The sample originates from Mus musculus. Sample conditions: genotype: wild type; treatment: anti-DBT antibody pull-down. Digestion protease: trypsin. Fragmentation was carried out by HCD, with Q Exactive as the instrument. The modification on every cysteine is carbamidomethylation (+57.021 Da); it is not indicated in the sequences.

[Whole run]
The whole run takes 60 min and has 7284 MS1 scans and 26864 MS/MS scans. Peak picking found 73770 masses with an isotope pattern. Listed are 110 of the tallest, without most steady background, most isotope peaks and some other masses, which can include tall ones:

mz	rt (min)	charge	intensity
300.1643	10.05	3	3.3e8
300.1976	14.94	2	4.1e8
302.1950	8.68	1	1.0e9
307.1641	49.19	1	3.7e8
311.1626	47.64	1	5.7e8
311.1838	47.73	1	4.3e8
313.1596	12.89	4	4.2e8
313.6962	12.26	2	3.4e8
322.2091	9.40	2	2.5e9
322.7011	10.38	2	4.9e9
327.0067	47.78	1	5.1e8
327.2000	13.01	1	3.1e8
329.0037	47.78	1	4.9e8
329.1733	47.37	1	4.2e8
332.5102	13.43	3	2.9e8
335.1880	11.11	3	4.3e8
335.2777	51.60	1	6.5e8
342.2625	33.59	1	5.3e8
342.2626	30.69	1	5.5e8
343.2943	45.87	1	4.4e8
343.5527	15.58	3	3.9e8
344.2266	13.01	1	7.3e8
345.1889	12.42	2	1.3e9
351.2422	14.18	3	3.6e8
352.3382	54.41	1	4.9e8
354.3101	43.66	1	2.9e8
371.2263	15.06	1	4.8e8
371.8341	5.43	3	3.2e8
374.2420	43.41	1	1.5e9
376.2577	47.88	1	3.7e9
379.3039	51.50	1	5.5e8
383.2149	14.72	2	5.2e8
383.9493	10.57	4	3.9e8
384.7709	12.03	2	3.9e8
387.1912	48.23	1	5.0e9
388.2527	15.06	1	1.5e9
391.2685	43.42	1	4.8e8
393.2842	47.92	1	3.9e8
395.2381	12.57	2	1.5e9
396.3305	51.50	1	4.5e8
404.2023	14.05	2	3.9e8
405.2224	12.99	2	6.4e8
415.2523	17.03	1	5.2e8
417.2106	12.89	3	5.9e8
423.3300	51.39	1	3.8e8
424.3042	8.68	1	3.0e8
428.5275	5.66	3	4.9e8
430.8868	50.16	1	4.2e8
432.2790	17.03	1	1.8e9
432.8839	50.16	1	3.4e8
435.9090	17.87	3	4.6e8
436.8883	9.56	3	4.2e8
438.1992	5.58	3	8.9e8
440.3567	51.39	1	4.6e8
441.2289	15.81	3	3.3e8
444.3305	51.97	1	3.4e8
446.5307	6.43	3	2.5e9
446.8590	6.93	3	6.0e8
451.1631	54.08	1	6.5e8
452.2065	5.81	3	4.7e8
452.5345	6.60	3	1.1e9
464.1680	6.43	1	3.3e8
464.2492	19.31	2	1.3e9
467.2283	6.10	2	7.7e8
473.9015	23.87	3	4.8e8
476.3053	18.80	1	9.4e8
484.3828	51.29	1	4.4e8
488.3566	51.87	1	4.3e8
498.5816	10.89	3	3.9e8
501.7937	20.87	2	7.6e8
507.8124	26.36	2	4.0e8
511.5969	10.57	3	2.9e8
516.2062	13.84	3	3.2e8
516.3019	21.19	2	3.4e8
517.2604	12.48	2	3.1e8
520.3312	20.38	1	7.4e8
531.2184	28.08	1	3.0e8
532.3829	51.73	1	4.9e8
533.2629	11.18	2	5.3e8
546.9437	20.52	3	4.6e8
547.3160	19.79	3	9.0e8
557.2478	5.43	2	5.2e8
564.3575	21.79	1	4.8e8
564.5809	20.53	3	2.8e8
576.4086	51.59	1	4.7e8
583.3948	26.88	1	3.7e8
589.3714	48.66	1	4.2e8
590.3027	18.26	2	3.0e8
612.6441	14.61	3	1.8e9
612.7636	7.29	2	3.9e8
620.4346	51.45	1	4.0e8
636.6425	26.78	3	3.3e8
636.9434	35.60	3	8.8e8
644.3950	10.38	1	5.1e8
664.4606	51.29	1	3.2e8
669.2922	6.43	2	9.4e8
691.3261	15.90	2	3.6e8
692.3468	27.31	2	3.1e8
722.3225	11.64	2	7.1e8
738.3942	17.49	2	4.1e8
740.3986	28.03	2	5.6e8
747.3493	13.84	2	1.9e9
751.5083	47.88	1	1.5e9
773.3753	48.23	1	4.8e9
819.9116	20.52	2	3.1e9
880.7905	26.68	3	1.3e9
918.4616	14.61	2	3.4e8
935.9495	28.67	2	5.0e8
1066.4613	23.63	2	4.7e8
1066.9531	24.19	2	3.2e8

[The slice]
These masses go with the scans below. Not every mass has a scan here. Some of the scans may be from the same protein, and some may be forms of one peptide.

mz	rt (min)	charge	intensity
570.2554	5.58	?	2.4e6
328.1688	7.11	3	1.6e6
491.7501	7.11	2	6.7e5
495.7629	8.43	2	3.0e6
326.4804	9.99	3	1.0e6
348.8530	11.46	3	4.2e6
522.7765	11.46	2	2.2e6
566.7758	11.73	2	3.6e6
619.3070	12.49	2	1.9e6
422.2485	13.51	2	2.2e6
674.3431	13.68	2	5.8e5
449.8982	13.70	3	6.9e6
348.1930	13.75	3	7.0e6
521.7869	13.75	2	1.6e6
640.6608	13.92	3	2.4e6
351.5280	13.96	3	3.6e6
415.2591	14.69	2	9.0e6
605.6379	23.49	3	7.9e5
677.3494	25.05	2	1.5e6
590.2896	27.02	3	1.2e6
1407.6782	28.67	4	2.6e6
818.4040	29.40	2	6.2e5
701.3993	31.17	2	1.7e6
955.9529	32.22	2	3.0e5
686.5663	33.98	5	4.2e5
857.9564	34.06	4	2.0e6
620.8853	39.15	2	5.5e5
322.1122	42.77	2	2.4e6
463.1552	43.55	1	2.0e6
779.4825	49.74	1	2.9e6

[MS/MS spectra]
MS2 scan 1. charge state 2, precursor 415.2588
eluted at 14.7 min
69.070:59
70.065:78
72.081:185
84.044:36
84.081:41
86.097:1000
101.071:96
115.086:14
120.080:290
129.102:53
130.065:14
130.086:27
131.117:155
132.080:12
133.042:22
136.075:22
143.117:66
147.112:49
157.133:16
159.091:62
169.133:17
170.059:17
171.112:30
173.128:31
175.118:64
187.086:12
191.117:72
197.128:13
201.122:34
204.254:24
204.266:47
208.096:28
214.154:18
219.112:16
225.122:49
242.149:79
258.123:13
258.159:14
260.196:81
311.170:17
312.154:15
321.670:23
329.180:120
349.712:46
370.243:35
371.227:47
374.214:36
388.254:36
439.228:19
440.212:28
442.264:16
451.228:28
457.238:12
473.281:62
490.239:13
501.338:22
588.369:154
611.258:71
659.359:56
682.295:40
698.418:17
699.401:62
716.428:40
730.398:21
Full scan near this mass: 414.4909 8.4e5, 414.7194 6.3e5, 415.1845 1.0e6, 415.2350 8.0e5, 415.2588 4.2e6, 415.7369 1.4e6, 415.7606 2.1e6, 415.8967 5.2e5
Peak labels:
86.097	imm(L/I)
588.369	y5
329.180	b3
101.071	imm(Q)
260.196	y2
242.149	b2
699.401	y6-17
129.102	y1-18
225.122	b2-17
147.112	y1
371.227	y3-17
349.712	y6-18^2
84.081	imm(K-17)
716.428	y6
84.044	imm(Q-17)
388.254	y3
370.243	y3-18
201.122	int SL
173.128	int SL-28
130.086	y1-17
501.338	y4
214.154	a2
698.418	y6-18
311.170	b3-18
442.264	b4
312.154	b3-17
457.238	int QSLQ
Top candidate: IQSLQLK
Posterior probability: 99%
From: Dystrophin (Dmd, P11531)
Probably mixed in: VAWVQAR/2 at m/z 415.24, with b2 171.112, y1 175.118, y3 374.214, y4 473.281, y5 659.359, y6 730.398

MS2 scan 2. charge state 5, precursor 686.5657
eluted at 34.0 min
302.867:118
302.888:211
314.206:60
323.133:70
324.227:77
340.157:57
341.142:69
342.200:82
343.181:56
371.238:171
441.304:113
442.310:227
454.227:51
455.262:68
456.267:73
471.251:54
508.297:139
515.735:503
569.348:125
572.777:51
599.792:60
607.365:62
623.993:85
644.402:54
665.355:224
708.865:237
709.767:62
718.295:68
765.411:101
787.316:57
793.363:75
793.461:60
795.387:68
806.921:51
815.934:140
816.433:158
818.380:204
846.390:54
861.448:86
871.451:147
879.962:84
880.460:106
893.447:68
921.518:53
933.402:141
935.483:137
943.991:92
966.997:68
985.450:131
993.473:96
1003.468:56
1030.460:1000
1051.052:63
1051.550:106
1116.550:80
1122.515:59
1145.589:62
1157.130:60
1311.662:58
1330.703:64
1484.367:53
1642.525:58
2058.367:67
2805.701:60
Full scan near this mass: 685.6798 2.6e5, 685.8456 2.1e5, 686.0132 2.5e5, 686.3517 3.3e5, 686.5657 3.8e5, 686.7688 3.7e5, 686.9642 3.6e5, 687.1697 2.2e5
Peak labels:
708.865	y13^2
665.355	y12^2
371.238	y3
816.433	y15^2 M+1
871.451	y16-17^2
815.934	y15^2
508.297	y4
935.483	y17-17^2
985.450	b11-18
1051.550	y19^2 M+1
880.460	y16^2 M+1
765.411	y14^2
943.991	y17^2
879.962	y16^2
1116.550	b12
1051.052	y19^2
607.365	y5
793.461	y7
1157.130	y21^2
314.206	int SIL
1311.662	b14-17
1003.468	b11
471.251	int TIQQ
921.518	y8
806.921	y15-18^2
Top candidate: VVSGSGTQEASILVTIQQTLSPSHSQSVVHPVR
Posterior probability: 90%
From: Basement membrane-specific heparan sulfate proteoglycan core protein (Hspg2, E9PZ16)

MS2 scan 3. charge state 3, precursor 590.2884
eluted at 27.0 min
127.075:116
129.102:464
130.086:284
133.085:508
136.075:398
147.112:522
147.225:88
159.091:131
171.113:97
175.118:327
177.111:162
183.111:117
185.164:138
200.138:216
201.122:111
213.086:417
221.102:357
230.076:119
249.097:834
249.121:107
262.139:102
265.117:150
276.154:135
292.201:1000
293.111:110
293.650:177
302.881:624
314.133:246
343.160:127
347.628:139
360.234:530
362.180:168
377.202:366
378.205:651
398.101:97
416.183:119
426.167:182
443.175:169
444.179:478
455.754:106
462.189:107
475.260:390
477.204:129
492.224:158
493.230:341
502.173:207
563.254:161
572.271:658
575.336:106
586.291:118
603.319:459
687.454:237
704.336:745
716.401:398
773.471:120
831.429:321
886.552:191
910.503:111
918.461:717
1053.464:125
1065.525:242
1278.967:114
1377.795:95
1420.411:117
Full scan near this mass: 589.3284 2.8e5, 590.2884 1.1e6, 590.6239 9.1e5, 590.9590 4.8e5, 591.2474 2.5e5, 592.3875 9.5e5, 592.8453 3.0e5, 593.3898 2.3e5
Peak labels:
249.097	b2
704.336	b6
918.461	y8
360.234	y3
603.319	y5
716.401	y6
475.260	y4
221.102	a2
175.118	y1
831.429	y7
1065.525	y9
293.650	y5-17^2
362.180	b3
477.204	b4
343.160	int IDN
1053.464	b9
586.291	y5-17
Top candidate: [Gln->pyro-Glu]-QHIDNLFSDLQDGKR
Posterior probability: 99%
From: Dystrophin (Dmd, P11531)

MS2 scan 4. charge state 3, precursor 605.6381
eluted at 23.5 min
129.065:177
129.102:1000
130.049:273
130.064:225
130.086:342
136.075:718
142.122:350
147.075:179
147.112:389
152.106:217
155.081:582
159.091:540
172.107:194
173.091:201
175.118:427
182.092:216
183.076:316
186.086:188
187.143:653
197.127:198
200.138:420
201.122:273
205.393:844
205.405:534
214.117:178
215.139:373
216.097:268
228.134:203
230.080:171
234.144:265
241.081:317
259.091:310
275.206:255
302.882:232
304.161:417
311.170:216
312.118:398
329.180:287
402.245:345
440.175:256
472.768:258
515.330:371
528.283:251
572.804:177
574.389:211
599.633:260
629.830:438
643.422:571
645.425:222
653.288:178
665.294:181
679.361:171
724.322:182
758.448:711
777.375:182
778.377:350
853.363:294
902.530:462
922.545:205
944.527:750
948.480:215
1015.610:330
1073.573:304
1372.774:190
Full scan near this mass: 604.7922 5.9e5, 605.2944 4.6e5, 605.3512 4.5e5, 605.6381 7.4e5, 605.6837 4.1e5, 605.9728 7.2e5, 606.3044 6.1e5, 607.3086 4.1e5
Peak labels:
944.527	y7
758.448	y6
643.422	y5
159.091	imm(W)
629.830	y10^2
175.118	y1
312.118	b3-17
515.330	y4
402.245	y3
183.076	b2-17
1073.573	y8
853.363	b8-18
599.633	prec-18^3
472.768	y7^2
440.175	b4-18
528.283	y8-18^2
182.092	b2-18
172.107	a2
724.322	b7-18
653.288	b6-18
572.804	y9^2
679.361	y11^2
Top candidate: QAEEVNAEWDKLNLR
Posterior probability: 99%
From: Dystrophin (Dmd, P11531)

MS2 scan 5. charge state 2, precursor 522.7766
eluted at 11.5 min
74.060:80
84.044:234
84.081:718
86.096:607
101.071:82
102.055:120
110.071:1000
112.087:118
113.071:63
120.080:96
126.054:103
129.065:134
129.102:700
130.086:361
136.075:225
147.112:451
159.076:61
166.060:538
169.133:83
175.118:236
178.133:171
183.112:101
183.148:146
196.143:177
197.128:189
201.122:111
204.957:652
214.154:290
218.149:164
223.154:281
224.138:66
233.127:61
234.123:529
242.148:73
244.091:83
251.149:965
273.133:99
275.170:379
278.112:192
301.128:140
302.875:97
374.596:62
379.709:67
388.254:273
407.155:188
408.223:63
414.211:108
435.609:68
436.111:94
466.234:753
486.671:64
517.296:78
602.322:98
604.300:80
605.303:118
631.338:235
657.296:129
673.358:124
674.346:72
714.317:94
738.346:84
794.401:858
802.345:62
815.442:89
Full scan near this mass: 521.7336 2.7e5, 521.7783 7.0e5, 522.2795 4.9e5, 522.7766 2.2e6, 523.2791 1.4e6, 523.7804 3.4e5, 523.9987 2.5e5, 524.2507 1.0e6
Peak labels:
110.071	imm(H)
251.149	b2
794.401	y7
466.234	y8^2
84.081	imm(K-17)
129.102	y1-18
86.096	imm(L/I)
147.112	y1
275.170	y3
130.086	y1-17
223.154	a2
388.254	y4
631.338	y6
84.044	imm(E-18)
136.075	imm(Y)
278.112	int YN
407.155	int YNE
218.149	y2
301.128	int HY
129.065	int GA
657.296	b5
102.055	imm(E)
201.122	y2-17
414.211	b3
273.133	int HY-28
244.091	int NE
101.071	int GA-28
517.296	y5
242.148	int LGA
Top candidate: LHYNELGAK
Posterior probability: 99%
From: Dystrophin (Dmd, P11531)

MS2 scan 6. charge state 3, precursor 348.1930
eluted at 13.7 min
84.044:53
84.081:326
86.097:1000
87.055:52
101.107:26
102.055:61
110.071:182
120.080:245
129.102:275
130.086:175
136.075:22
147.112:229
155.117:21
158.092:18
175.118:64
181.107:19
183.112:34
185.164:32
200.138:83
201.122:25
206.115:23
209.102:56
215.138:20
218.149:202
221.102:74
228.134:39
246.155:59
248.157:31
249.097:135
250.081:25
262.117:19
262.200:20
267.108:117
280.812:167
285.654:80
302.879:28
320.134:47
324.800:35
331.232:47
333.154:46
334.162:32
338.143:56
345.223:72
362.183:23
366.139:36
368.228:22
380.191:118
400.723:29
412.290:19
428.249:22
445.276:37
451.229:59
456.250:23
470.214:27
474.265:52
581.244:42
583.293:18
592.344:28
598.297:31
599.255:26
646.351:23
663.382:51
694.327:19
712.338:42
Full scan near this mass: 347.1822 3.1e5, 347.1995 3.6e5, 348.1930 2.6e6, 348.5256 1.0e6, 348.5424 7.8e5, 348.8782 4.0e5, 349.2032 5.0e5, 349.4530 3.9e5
Peak labels:
86.097	imm(L/I)
84.081	imm(K-17)
129.102	y1-18
120.080	imm(F)
147.112	y1
218.149	y2
110.071	imm(H)
130.086	y1-17
249.097	int EH-18
380.191	b3
267.108	int EH
200.138	y2-18
102.055	imm(E)
451.229	b4
338.143	int EHA
209.102	int HA
84.044	imm(E-18)
87.055	imm(N)
663.382	y6
320.134	int EHA-18
331.232	y3
333.154	int AFN
712.338	b6
228.134	int NI
445.276	y4
598.297	b5
400.723	y7^2
592.344	y5
470.214	int HAFN
101.107	imm(K)
201.122	y2-17
646.351	y6-17
362.183	b3-18
428.249	y4-17
215.138	a2
181.107	int HA-28
694.327	b6-18
262.117	int FN
Top candidate: LEHAFNIAK
Posterior probability: 99%
From: Dystrophin (Dmd, P11531)

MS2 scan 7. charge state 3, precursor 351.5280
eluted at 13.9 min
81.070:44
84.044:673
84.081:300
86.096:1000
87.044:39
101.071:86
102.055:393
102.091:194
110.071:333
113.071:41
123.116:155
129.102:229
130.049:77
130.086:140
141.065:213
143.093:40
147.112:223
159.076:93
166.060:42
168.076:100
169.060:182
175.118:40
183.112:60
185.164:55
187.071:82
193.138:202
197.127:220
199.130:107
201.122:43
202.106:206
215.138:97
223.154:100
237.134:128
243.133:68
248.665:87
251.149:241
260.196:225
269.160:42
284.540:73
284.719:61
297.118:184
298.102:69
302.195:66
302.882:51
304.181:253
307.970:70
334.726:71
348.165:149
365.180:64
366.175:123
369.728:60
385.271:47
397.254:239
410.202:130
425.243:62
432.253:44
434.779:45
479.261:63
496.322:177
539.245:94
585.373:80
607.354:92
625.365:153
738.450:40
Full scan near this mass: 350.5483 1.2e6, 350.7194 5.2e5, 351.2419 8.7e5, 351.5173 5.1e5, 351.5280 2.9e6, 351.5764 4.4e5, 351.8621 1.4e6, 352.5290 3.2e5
Peak labels:
86.096	imm(L/I)
84.044	imm(E-18)
102.055	imm(E)
110.071	imm(H)
84.081	imm(K-17)
304.181	y5-18^2
251.149	int HL
397.254	y3
129.102	y1-18
260.196	y2
147.112	y1
297.118	b3-18
169.060	b2-17
496.322	y4
625.365	y5
348.165	int EVH-18
130.086	y1-17
410.202	b4-18
237.134	int VH
366.175	int EVH
199.130	y3^2
168.076	b2-18
223.154	int HL-28
215.138	int EL-28
539.245	b5-18
159.076	int GE-28
607.354	y5-18
248.665	y4^2
101.071	a1
187.071	int GE
298.102	b3-17
243.133	int EL
479.261	int LEVH
425.243	y7-18^2
369.728	y6^2
738.450	y6
Top candidate: QGELEVHLK
Posterior probability: 99%
From: Dystrophin (Dmd, P11531)

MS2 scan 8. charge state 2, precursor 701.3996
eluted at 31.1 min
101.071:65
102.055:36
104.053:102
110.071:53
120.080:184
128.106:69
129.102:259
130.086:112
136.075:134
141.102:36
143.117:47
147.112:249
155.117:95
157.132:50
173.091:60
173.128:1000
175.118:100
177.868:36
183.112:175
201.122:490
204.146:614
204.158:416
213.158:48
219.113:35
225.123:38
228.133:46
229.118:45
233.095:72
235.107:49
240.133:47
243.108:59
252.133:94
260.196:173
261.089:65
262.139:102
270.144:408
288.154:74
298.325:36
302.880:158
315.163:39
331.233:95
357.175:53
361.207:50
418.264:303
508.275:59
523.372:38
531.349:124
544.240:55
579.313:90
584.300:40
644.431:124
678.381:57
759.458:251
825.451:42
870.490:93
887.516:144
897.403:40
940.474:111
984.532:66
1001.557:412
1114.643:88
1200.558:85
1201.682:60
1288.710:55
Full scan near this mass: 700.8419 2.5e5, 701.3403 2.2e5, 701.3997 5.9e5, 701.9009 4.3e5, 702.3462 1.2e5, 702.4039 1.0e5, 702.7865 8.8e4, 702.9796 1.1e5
Peak labels:
173.128	a2
201.122	b2
1001.557	y9
270.144	b3-18
418.264	y4
129.102	y1-18
759.458	y7
147.112	y1
183.112	b2-18
260.196	y2
887.516	y8
531.349	y5
644.431	y6
130.086	y1-17
331.233	y3
870.490	y8-17
1114.643	y10
288.154	b3
984.532	b9
101.071	imm(Q)
1201.682	y11
243.108	int NQ
1288.710	y12
357.175	int QDL
228.133	int LN
229.118	int DL
315.163	int SLN
Top candidate: LSSLNQDLLSALK
Posterior probability: 99%
From: Dystrophin (Dmd, P11531)

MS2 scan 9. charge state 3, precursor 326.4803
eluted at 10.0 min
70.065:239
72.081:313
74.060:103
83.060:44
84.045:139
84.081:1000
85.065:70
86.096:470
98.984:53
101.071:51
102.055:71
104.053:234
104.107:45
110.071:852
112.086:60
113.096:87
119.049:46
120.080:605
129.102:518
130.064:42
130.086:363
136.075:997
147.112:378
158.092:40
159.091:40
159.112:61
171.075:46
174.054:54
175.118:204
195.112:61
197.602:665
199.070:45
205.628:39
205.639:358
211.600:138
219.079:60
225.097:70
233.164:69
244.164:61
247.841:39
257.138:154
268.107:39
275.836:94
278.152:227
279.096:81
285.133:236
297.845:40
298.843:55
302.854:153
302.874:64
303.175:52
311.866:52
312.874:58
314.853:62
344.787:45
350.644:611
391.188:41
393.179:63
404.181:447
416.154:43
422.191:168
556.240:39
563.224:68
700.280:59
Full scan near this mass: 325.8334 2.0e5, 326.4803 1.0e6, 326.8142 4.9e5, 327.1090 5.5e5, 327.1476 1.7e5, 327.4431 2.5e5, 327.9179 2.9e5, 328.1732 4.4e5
Peak labels:
84.081	imm(K-17)
136.075	imm(Y)
110.071	imm(H)
350.644	b5^2
120.080	imm(F)
129.102	y1-18
404.181	b3-18
147.112	y1
130.086	y1-17
285.133	b2
104.053	imm(M)
278.152	y2
422.191	b3
257.138	a2
211.600	b3^2
74.060	y1^2
279.096	int YD
563.224	int FHYD
393.179	y3
700.280	b5
416.154	int HYD
556.240	y4
Top candidate: HFHYDMK
Posterior probability: 98%
From: Dystrophin (Dmd, P11531)

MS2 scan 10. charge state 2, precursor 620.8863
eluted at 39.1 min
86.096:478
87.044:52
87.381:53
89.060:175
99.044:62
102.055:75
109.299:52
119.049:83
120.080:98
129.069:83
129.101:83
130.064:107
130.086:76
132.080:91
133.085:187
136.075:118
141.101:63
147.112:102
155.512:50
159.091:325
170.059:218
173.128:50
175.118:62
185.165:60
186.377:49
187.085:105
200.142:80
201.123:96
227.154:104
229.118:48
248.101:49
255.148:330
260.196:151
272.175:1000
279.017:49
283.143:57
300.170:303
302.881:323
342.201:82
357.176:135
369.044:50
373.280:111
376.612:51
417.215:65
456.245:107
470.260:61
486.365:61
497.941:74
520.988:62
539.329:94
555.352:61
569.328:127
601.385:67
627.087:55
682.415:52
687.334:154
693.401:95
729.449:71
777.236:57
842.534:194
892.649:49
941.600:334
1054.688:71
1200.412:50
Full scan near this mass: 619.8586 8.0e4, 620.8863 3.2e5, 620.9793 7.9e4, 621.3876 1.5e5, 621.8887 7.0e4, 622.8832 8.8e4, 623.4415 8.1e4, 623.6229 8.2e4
Peak labels:
272.175	a2
86.096	imm(L/I)
941.600	y8
159.091	imm(W)
300.170	b2
842.534	y7
260.196	y2
357.176	int LQD
373.280	y3
456.245	int VLQD
147.112	y1
201.123	int DI-28
129.101	y1-18
342.201	int DIL
130.086	y1-17
1054.688	y9
729.449	y6
601.385	y5
486.365	y4
470.260	int LQDI
229.118	int DI
Top candidate: WIVLQDILLK
Posterior probability: 99%
From: Dystrophin (Dmd, P11531)

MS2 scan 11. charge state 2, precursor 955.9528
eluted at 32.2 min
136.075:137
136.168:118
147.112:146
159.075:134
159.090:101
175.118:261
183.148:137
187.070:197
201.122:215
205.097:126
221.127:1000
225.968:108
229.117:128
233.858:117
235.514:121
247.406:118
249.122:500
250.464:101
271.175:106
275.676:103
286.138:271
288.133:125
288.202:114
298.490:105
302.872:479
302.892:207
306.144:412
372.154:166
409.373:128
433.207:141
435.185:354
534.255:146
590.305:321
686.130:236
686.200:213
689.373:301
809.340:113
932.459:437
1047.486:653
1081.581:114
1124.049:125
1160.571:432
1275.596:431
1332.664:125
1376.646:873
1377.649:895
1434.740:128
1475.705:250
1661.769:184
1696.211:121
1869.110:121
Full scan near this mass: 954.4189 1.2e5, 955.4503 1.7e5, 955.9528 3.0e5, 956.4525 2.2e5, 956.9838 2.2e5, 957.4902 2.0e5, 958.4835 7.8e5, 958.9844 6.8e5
Peak labels: -
Top candidate: none found

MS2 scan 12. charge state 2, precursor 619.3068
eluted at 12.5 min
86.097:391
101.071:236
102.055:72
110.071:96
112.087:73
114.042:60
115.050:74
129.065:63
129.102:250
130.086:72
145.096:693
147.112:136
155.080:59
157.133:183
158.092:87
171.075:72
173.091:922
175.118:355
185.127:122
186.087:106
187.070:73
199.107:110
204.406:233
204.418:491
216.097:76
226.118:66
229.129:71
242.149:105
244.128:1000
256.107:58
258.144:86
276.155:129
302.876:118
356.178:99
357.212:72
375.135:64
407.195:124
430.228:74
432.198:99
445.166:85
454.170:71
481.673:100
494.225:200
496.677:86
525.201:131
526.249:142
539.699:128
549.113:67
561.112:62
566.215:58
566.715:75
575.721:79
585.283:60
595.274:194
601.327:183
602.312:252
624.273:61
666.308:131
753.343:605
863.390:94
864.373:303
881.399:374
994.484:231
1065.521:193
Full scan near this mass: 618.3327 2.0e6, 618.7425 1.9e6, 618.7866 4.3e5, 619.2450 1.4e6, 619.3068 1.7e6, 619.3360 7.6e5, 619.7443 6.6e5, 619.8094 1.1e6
Peak labels:
244.128	b3
173.091	b2
145.096	a2
753.343	y7
86.097	imm(L/I)
881.399	y8
864.373	y8-17
129.102	y1-18
101.071	imm(Q)
994.484	y9
494.225	y4
595.274	y5
1065.521	y10
157.133	int AL-28
147.112	y1
666.308	y6
276.155	y2
407.195	y3
185.127	int AL
242.149	int LQ
432.198	y8-18^2
863.390	y8-18
258.144	y2-18
216.097	int QS
130.086	y1-17
102.055	imm(E)
357.212	b4
226.118	b3-18
155.080	b2-18
Top candidate: TAALQSATSMEK
Posterior probability: 99%
From: Dystrophin (Dmd, P11531)

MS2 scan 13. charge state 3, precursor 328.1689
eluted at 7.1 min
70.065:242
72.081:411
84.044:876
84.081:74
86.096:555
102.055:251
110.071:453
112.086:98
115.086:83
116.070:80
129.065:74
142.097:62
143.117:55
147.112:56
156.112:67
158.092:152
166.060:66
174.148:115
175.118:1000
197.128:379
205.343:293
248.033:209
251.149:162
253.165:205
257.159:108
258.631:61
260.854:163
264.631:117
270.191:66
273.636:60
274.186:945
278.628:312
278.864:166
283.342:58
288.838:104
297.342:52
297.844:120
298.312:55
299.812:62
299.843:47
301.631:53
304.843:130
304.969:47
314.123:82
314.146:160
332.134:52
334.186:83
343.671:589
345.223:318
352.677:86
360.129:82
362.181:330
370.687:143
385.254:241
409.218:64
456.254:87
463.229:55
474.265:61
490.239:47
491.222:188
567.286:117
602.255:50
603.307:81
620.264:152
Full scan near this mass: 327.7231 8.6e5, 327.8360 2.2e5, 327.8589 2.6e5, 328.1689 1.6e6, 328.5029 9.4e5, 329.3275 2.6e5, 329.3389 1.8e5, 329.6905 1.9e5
Peak labels:
175.118	y1
274.186	y2
84.044	imm(E-18)
86.096	imm(L/I)
110.071	imm(H)
72.081	imm(V)
362.181	b3-18
345.223	y3
102.055	a1
491.222	b4-18
251.149	int LH
620.264	b5-18
158.092	y1-17
370.687	y6^2
257.159	y2-17
112.086	imm(R-17)
456.254	y4-18
603.307	y5
474.265	y4
Top candidate: ELHEEAVR
Posterior probability: 99%
From: Dystrophin (Dmd, P11531)

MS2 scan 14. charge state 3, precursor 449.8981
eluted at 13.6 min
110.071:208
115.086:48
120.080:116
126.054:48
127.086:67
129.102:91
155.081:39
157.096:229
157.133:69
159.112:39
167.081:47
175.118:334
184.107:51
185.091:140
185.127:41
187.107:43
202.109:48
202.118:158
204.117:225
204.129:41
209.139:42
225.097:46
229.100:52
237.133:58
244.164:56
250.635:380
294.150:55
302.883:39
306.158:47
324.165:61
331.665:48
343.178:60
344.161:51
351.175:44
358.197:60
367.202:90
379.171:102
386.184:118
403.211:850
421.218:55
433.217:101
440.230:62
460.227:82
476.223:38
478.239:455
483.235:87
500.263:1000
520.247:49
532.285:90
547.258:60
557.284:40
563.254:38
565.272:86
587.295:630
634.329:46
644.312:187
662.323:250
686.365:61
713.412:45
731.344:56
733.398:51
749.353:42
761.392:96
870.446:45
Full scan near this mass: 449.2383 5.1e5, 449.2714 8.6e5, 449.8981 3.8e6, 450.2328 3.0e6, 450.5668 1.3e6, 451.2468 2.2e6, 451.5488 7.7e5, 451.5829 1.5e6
Peak labels:
500.263	y4
403.211	y3
587.295	y5
478.239	b5
250.635	y4^2
175.118	y1
662.323	b7
157.096	int PS-28
110.071	imm(H)
644.312	b7-18
185.091	int PS
386.184	y3-17
379.171	b4
761.392	b8
483.235	y4-17
460.227	b5-18
127.086	a2
686.365	y6
324.165	int SHV
237.133	int HV
294.150	y5^2
421.218	int PSHV
229.100	int PM
733.398	a8
331.665	b7^2
202.109	y3^2
306.158	y2
167.081	int PS-18
634.329	a7
225.097	int SH
870.446	y8
351.175	a4
187.107	int SV
209.139	int HV-28
557.284	b6-18
155.081	b2
159.112	int SV-28
Top candidate: GPSHVPSVSPPMR
Posterior probability: 99%
From: Basement membrane-specific heparan sulfate proteoglycan core protein (Hspg2, E9PZ16)

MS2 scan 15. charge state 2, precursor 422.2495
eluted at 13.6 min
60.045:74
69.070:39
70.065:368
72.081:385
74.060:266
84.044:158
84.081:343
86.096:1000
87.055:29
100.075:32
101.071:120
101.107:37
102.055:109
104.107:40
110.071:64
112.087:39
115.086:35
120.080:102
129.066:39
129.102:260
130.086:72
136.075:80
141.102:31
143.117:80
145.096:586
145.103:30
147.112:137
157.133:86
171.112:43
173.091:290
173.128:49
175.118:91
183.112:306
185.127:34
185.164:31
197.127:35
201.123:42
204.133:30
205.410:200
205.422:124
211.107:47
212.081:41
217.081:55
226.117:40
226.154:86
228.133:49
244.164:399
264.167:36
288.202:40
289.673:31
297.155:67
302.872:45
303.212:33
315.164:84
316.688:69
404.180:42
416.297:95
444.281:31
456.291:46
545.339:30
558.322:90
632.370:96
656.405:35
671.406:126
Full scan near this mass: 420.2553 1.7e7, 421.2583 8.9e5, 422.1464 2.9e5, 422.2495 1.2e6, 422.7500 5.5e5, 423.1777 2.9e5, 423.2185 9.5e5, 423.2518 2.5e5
Peak labels:
86.096	imm(L/I)
145.096	a2
244.164	y2
70.065	imm(P)
84.081	imm(K-17)
183.112	int SL-18
173.091	b2
74.060	a1
129.102	y1-18
147.112	y1
671.406	y6
558.322	y5
157.133	int AL-28
226.154	y2-18
315.164	int LNS
60.045	imm(S)
130.086	y1-17
297.155	int LNS-18
228.133	int LN
173.128	int SL-28
201.123	int SL
101.107	imm(K)
185.127	int AL
444.281	y4
87.055	imm(N)
Top candidate: TALNSLPK
Posterior probability: 99%
From: Unconventional myosin-XVIIIa (Myo18a, A0A4Y5WWJ7)

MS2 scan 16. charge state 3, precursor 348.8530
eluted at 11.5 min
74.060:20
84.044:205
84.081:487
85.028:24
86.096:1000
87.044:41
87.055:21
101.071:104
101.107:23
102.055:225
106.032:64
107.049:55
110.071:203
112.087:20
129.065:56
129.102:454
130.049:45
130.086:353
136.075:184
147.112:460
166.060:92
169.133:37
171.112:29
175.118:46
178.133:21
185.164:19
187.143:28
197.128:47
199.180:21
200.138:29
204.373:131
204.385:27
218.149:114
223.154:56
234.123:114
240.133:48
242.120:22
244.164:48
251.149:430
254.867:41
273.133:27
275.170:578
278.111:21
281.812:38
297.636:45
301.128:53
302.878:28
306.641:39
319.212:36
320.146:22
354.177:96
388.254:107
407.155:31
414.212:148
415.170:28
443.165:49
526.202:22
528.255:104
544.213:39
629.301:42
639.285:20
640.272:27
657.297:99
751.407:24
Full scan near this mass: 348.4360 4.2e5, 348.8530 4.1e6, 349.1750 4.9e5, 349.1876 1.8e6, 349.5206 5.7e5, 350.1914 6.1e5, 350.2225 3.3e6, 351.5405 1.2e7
Same neutral mass as scan 5, at another charge and at about the same time. Recurring here: that scan's b2, b3, b5, y1, y2, y3 and y4.
Peak labels:
86.096	imm(L/I)
275.170	y3
84.081	imm(K-17)
147.112	y1
129.102	y1-18
251.149	b2
130.086	y1-17
102.055	imm(E)
84.044	imm(E-18)
110.071	imm(H)
136.075	imm(Y)
414.212	b3
218.149	y2
388.254	y4
101.071	int GA-28
528.255	b4
657.297	b5
223.154	a2
129.065	int GA
301.128	int HY
629.301	a5
544.213	int HYNE
407.155	int YNE
200.138	y2-18
171.112	int LG
415.170	int HYN
640.272	b5-17
273.133	int HY-28
101.107	imm(K)
320.146	b5-18^2
87.055	imm(N)
278.111	int YN
639.285	b5-18
74.060	y1^2
Top candidate: LHYNELGAK
Posterior probability: 99%
From: Dystrophin (Dmd, P11531)

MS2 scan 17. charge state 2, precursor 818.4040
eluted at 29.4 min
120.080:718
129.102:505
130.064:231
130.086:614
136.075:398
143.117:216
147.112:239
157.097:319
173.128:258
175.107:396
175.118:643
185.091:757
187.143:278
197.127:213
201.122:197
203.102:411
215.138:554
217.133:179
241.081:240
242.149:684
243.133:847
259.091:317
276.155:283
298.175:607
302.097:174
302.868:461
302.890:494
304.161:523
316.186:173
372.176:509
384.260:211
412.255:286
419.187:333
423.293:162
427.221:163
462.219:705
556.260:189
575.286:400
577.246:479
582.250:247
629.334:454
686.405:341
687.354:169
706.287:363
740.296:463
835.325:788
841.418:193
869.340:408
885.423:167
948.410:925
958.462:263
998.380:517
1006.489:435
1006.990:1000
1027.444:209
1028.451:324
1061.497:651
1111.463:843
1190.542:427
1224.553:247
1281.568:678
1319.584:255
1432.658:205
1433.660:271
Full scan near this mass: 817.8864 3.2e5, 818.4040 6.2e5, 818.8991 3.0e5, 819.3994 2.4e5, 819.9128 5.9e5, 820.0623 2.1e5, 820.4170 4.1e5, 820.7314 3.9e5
Peak labels:
1111.463	y8
242.149	b3
1281.568	y10
175.118	y1
998.380	y7
740.296	y5
869.340	y6
412.255	b5
1224.553	y9
384.260	a5
Top candidate: AGLLGILEELRDQR with an iron(III) ion in place of three protons (+52.911 Da); the site is not settled
Posterior probability: 90%
From: Myosin-7B (Myh7b, A2AQP0)

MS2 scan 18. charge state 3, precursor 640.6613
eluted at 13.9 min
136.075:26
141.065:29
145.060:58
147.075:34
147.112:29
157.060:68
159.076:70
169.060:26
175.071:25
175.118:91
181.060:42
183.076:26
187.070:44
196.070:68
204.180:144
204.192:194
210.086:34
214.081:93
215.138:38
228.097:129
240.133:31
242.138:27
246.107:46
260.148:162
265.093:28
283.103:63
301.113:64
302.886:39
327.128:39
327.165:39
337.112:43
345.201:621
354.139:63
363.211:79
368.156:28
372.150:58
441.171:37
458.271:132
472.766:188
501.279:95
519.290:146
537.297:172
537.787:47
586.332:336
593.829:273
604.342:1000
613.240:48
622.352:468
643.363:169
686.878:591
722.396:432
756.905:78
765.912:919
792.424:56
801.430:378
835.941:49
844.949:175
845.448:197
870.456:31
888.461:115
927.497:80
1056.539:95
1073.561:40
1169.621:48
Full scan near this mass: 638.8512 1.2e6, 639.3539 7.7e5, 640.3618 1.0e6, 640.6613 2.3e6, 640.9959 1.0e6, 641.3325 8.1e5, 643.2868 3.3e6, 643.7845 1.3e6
Peak labels:
765.912	y15^2
686.878	y13^2
722.396	y14^2
801.430	y16^2
593.829	y11^2
845.448	y17^2 M+1
472.766	y9^2
844.949	y17^2
643.363	y12^2
458.271	y4
228.097	int SSA-18
888.461	y18^2
1056.539	y10-17
214.081	b3-18
175.118	y1
927.497	y9-17
756.905	y15-18^2
159.076	int SA
157.060	int SS-18
301.113	b4-18
145.060	b2
372.150	b5-18
792.424	y16-18^2
835.941	y17-18^2
1169.621	y11-17
246.107	int SSA
187.070	int EG
1073.561	y10
147.075	int SS-28
141.065	int SA-18
169.060	int EG-18
175.071	int SS
Top candidate: GSSSASASVIEGSSVRPVSR
Posterior probability: 99%
From: Unconventional myosin-XVIIIa (Myo18a, A0A4Y5WWJ7)

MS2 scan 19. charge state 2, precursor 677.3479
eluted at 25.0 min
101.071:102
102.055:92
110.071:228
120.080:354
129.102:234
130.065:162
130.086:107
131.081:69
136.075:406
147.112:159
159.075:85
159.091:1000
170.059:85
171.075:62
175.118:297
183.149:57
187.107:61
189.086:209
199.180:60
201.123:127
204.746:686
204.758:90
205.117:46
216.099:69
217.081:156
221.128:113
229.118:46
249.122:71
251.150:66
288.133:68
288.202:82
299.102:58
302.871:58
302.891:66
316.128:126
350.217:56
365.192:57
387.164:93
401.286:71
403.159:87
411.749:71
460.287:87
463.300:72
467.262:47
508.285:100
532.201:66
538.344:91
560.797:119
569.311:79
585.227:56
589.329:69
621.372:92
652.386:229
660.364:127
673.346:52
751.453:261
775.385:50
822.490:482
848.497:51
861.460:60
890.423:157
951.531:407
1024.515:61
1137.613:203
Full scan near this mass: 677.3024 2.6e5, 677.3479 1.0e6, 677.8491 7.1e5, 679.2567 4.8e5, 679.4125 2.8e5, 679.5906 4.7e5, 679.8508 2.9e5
Peak labels:
159.091	imm(W)
822.490	y7
951.531	y8
175.118	y1
751.453	y6
652.386	y5
110.071	imm(H)
189.086	a2
1137.613	y9
217.081	b2
316.128	int EW
560.797	y9-17^2
387.164	int WEA
102.055	imm(E)
538.344	y4
403.159	b3
288.202	y2
569.311	y9^2
401.286	y3
411.749	y7^2
288.133	int EW-28
251.150	int HL
532.201	b4
365.192	int NHL
585.227	b5-18
467.262	y8-18^2
Top candidate: SEWEAVNHLLR
Posterior probability: 99%
From: Dystrophin (Dmd, P11531)

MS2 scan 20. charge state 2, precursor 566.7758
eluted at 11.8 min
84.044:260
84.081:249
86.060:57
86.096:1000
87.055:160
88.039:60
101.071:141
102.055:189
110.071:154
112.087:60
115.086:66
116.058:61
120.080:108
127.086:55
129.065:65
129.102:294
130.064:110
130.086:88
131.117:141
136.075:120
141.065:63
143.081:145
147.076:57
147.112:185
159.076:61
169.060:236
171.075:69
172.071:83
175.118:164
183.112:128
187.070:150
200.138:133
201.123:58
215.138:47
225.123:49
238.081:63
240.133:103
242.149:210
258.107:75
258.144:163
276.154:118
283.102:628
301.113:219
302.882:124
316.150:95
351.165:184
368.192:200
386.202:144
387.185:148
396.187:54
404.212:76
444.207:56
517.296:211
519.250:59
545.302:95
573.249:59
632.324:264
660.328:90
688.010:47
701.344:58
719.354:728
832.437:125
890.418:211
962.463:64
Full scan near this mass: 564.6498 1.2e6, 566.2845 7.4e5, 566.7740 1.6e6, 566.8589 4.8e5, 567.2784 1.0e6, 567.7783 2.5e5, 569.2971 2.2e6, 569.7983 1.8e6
Peak labels:
86.096	imm(L/I)
719.354	y6
283.102	b3-18
129.102	y1-18
632.324	y5
84.044	imm(E-18)
84.081	imm(K-17)
169.060	b2-18
301.113	b3
517.296	y4
242.149	int LQ
102.055	a1
147.112	y1
258.144	y2-18
87.055	imm(N)
187.070	b2
387.185	y3-17
386.202	y3-18
101.071	imm(Q)
183.112	int IS-18
832.437	y7
276.154	y2
316.150	int ISD
130.086	y1-17
172.071	int GN
404.212	y3
258.107	int QE
159.076	a2
88.039	imm(D)
201.123	int IS
701.344	y6-18
444.207	int SDLQ
396.187	b4-18
Top candidate: EGNISDLQEK
Posterior probability: 99%
From: Dystrophin (Dmd, P11531)

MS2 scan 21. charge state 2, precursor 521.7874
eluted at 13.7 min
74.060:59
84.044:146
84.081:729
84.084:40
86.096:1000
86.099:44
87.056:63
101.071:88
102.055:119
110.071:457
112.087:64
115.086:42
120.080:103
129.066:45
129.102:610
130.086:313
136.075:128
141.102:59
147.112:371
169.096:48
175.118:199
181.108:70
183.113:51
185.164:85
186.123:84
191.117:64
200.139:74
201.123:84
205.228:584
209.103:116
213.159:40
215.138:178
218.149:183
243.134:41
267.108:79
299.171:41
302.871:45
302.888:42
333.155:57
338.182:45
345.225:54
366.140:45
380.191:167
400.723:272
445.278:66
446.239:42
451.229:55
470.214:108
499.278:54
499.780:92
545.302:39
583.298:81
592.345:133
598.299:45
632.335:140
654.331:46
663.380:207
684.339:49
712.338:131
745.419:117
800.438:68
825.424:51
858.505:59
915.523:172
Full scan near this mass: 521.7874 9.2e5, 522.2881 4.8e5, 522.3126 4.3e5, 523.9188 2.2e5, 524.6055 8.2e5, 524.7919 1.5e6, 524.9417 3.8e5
The same neutral mass as scan 6, at another charge and at about the same time. Recurring here: scan 6's b5, b6, y1, y2, y4, y5, y6 and y7^2.
Peak labels:
86.096	imm(L/I)
84.081	imm(K-17)
129.102	y1-18
110.071	imm(H)
147.112	y1
130.086	y1-17
400.723	y7^2
663.380	y6
218.149	y2
215.138	a2
380.191	b3
84.044	imm(E-18)
592.345	y5
712.338	b6
102.055	imm(E)
209.103	int HA
470.214	int HAFN
120.080	imm(F)
201.123	y2-17
267.108	int EH
200.139	y2-18
181.108	int HA-28
800.438	y7
445.278	y4
87.056	imm(N)
333.155	int AFN
451.229	b4
825.424	b7
598.299	b5
446.239	int AFNI
243.134	b2
299.171	int NIA
Top candidate: LEHAFNIAK
Posterior probability: 99%
From: Dystrophin (Dmd, P11531)

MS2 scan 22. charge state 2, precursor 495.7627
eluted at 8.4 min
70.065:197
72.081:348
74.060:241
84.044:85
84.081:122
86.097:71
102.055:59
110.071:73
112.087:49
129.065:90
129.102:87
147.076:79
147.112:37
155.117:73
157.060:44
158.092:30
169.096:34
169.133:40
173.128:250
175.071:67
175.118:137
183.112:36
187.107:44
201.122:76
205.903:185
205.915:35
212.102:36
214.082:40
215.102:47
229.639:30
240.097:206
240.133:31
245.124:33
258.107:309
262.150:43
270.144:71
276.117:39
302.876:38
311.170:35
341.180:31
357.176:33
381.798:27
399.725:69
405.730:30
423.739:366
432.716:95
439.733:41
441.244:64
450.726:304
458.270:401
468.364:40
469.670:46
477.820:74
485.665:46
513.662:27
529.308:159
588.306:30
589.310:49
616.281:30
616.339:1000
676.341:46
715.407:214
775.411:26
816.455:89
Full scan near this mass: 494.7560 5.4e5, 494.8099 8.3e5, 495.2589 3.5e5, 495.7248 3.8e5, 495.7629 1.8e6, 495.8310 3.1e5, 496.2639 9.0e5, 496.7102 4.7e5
Peak labels:
616.339	y6
458.270	y4
72.081	imm(V)
258.107	b3-18
173.128	int TV-28
74.060	imm(T)
715.407	y7
70.065	imm(P)
529.308	y5
175.118	y1
816.455	y8
147.076	a2
201.122	int TV
399.725	y8-18^2
175.071	b2
441.244	y4-17
112.087	imm(R-17)
157.060	b2-18
187.107	int VS
262.150	y2
276.117	b3
183.112	int TV-18
169.096	int AP
245.124	y2-17
357.176	b4-18
158.092	y1-17
Top candidate: SSTVSAPVSR
Posterior probability: 99%
From: Unconventional myosin-XVIIIa (Myo18a, A0A4Y5WWJ7)

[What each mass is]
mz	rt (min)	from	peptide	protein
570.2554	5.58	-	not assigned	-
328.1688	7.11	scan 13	ELHEEAVR	Dmd
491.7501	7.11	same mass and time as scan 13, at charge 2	ELHEEAVR	Dmd
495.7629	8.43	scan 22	SSTVSAPVSR	Myo18a
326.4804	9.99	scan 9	HFHYDMK	Dmd
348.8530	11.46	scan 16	LHYNELGAK	Dmd
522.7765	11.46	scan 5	LHYNELGAK	Dmd
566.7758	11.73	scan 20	EGNISDLQEK	Dmd
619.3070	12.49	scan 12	TAALQSATSMEK	Dmd
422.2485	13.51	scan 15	TALNSLPK	Myo18a
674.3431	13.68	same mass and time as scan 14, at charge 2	GPSHVPSVSPPMR	Hspg2
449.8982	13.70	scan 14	GPSHVPSVSPPMR	Hspg2
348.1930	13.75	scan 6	LEHAFNIAK	Dmd
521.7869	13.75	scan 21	LEHAFNIAK	Dmd
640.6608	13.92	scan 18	GSSSASASVIEGSSVRPVSR	Myo18a
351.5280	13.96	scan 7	QGELEVHLK	Dmd
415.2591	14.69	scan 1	IQSLQLK	Dmd
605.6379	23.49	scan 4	QAEEVNAEWDKLNLR	Dmd
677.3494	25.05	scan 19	SEWEAVNHLLR	Dmd
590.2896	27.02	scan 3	[Gln->pyro-Glu]-QHIDNLFSDLQDGKR	Dmd
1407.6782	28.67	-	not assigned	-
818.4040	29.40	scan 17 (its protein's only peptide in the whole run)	AGLLGILEELRDQR + an iron(III) ion in place of three protons (+52.911 Da) (site open)	Myh7b (rests on one peptide)
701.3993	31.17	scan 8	LSSLNQDLLSALK	Dmd
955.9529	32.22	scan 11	not assigned	-
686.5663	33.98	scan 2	VVSGSGTQEASILVTIQQTLSPSHSQSVVHPVR	Hspg2
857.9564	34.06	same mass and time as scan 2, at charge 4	VVSGSGTQEASILVTIQQTLSPSHSQSVVHPVR	Hspg2
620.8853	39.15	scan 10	WIVLQDILLK	Dmd
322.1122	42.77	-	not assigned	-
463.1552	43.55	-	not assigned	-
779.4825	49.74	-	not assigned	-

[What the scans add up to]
- Scans 1, 3, 4, 5, 6, 7, 8, 9, 10, 12, 13, 16, 19, 20 and 21: 13 peptides of Dystrophin (Dmd, P11531). These scans cover residues 35-49, 196-204, 553-562, 622-634, 755-764, 894-900, 1355-1362, 1552-1560, 2062-2073, 2110-2116, 2313-2321, 2401-2411 and 2900-2914 of its 3678 residues.
- Scans 2 and 14: 2 peptides of Basement membrane-specific heparan sulfate proteoglycan core protein (Hspg2, E9PZ16). These scans cover residues 2503-2535 and 2619-2631 of its 4383 residues.
- Scans 15, 18 and 22: 3 peptides of Unconventional myosin-XVIIIa (Myo18a, A0A4Y5WWJ7). These scans cover residues 1975-1982, 2085-2094 and 2197-2216 of its 2409 residues.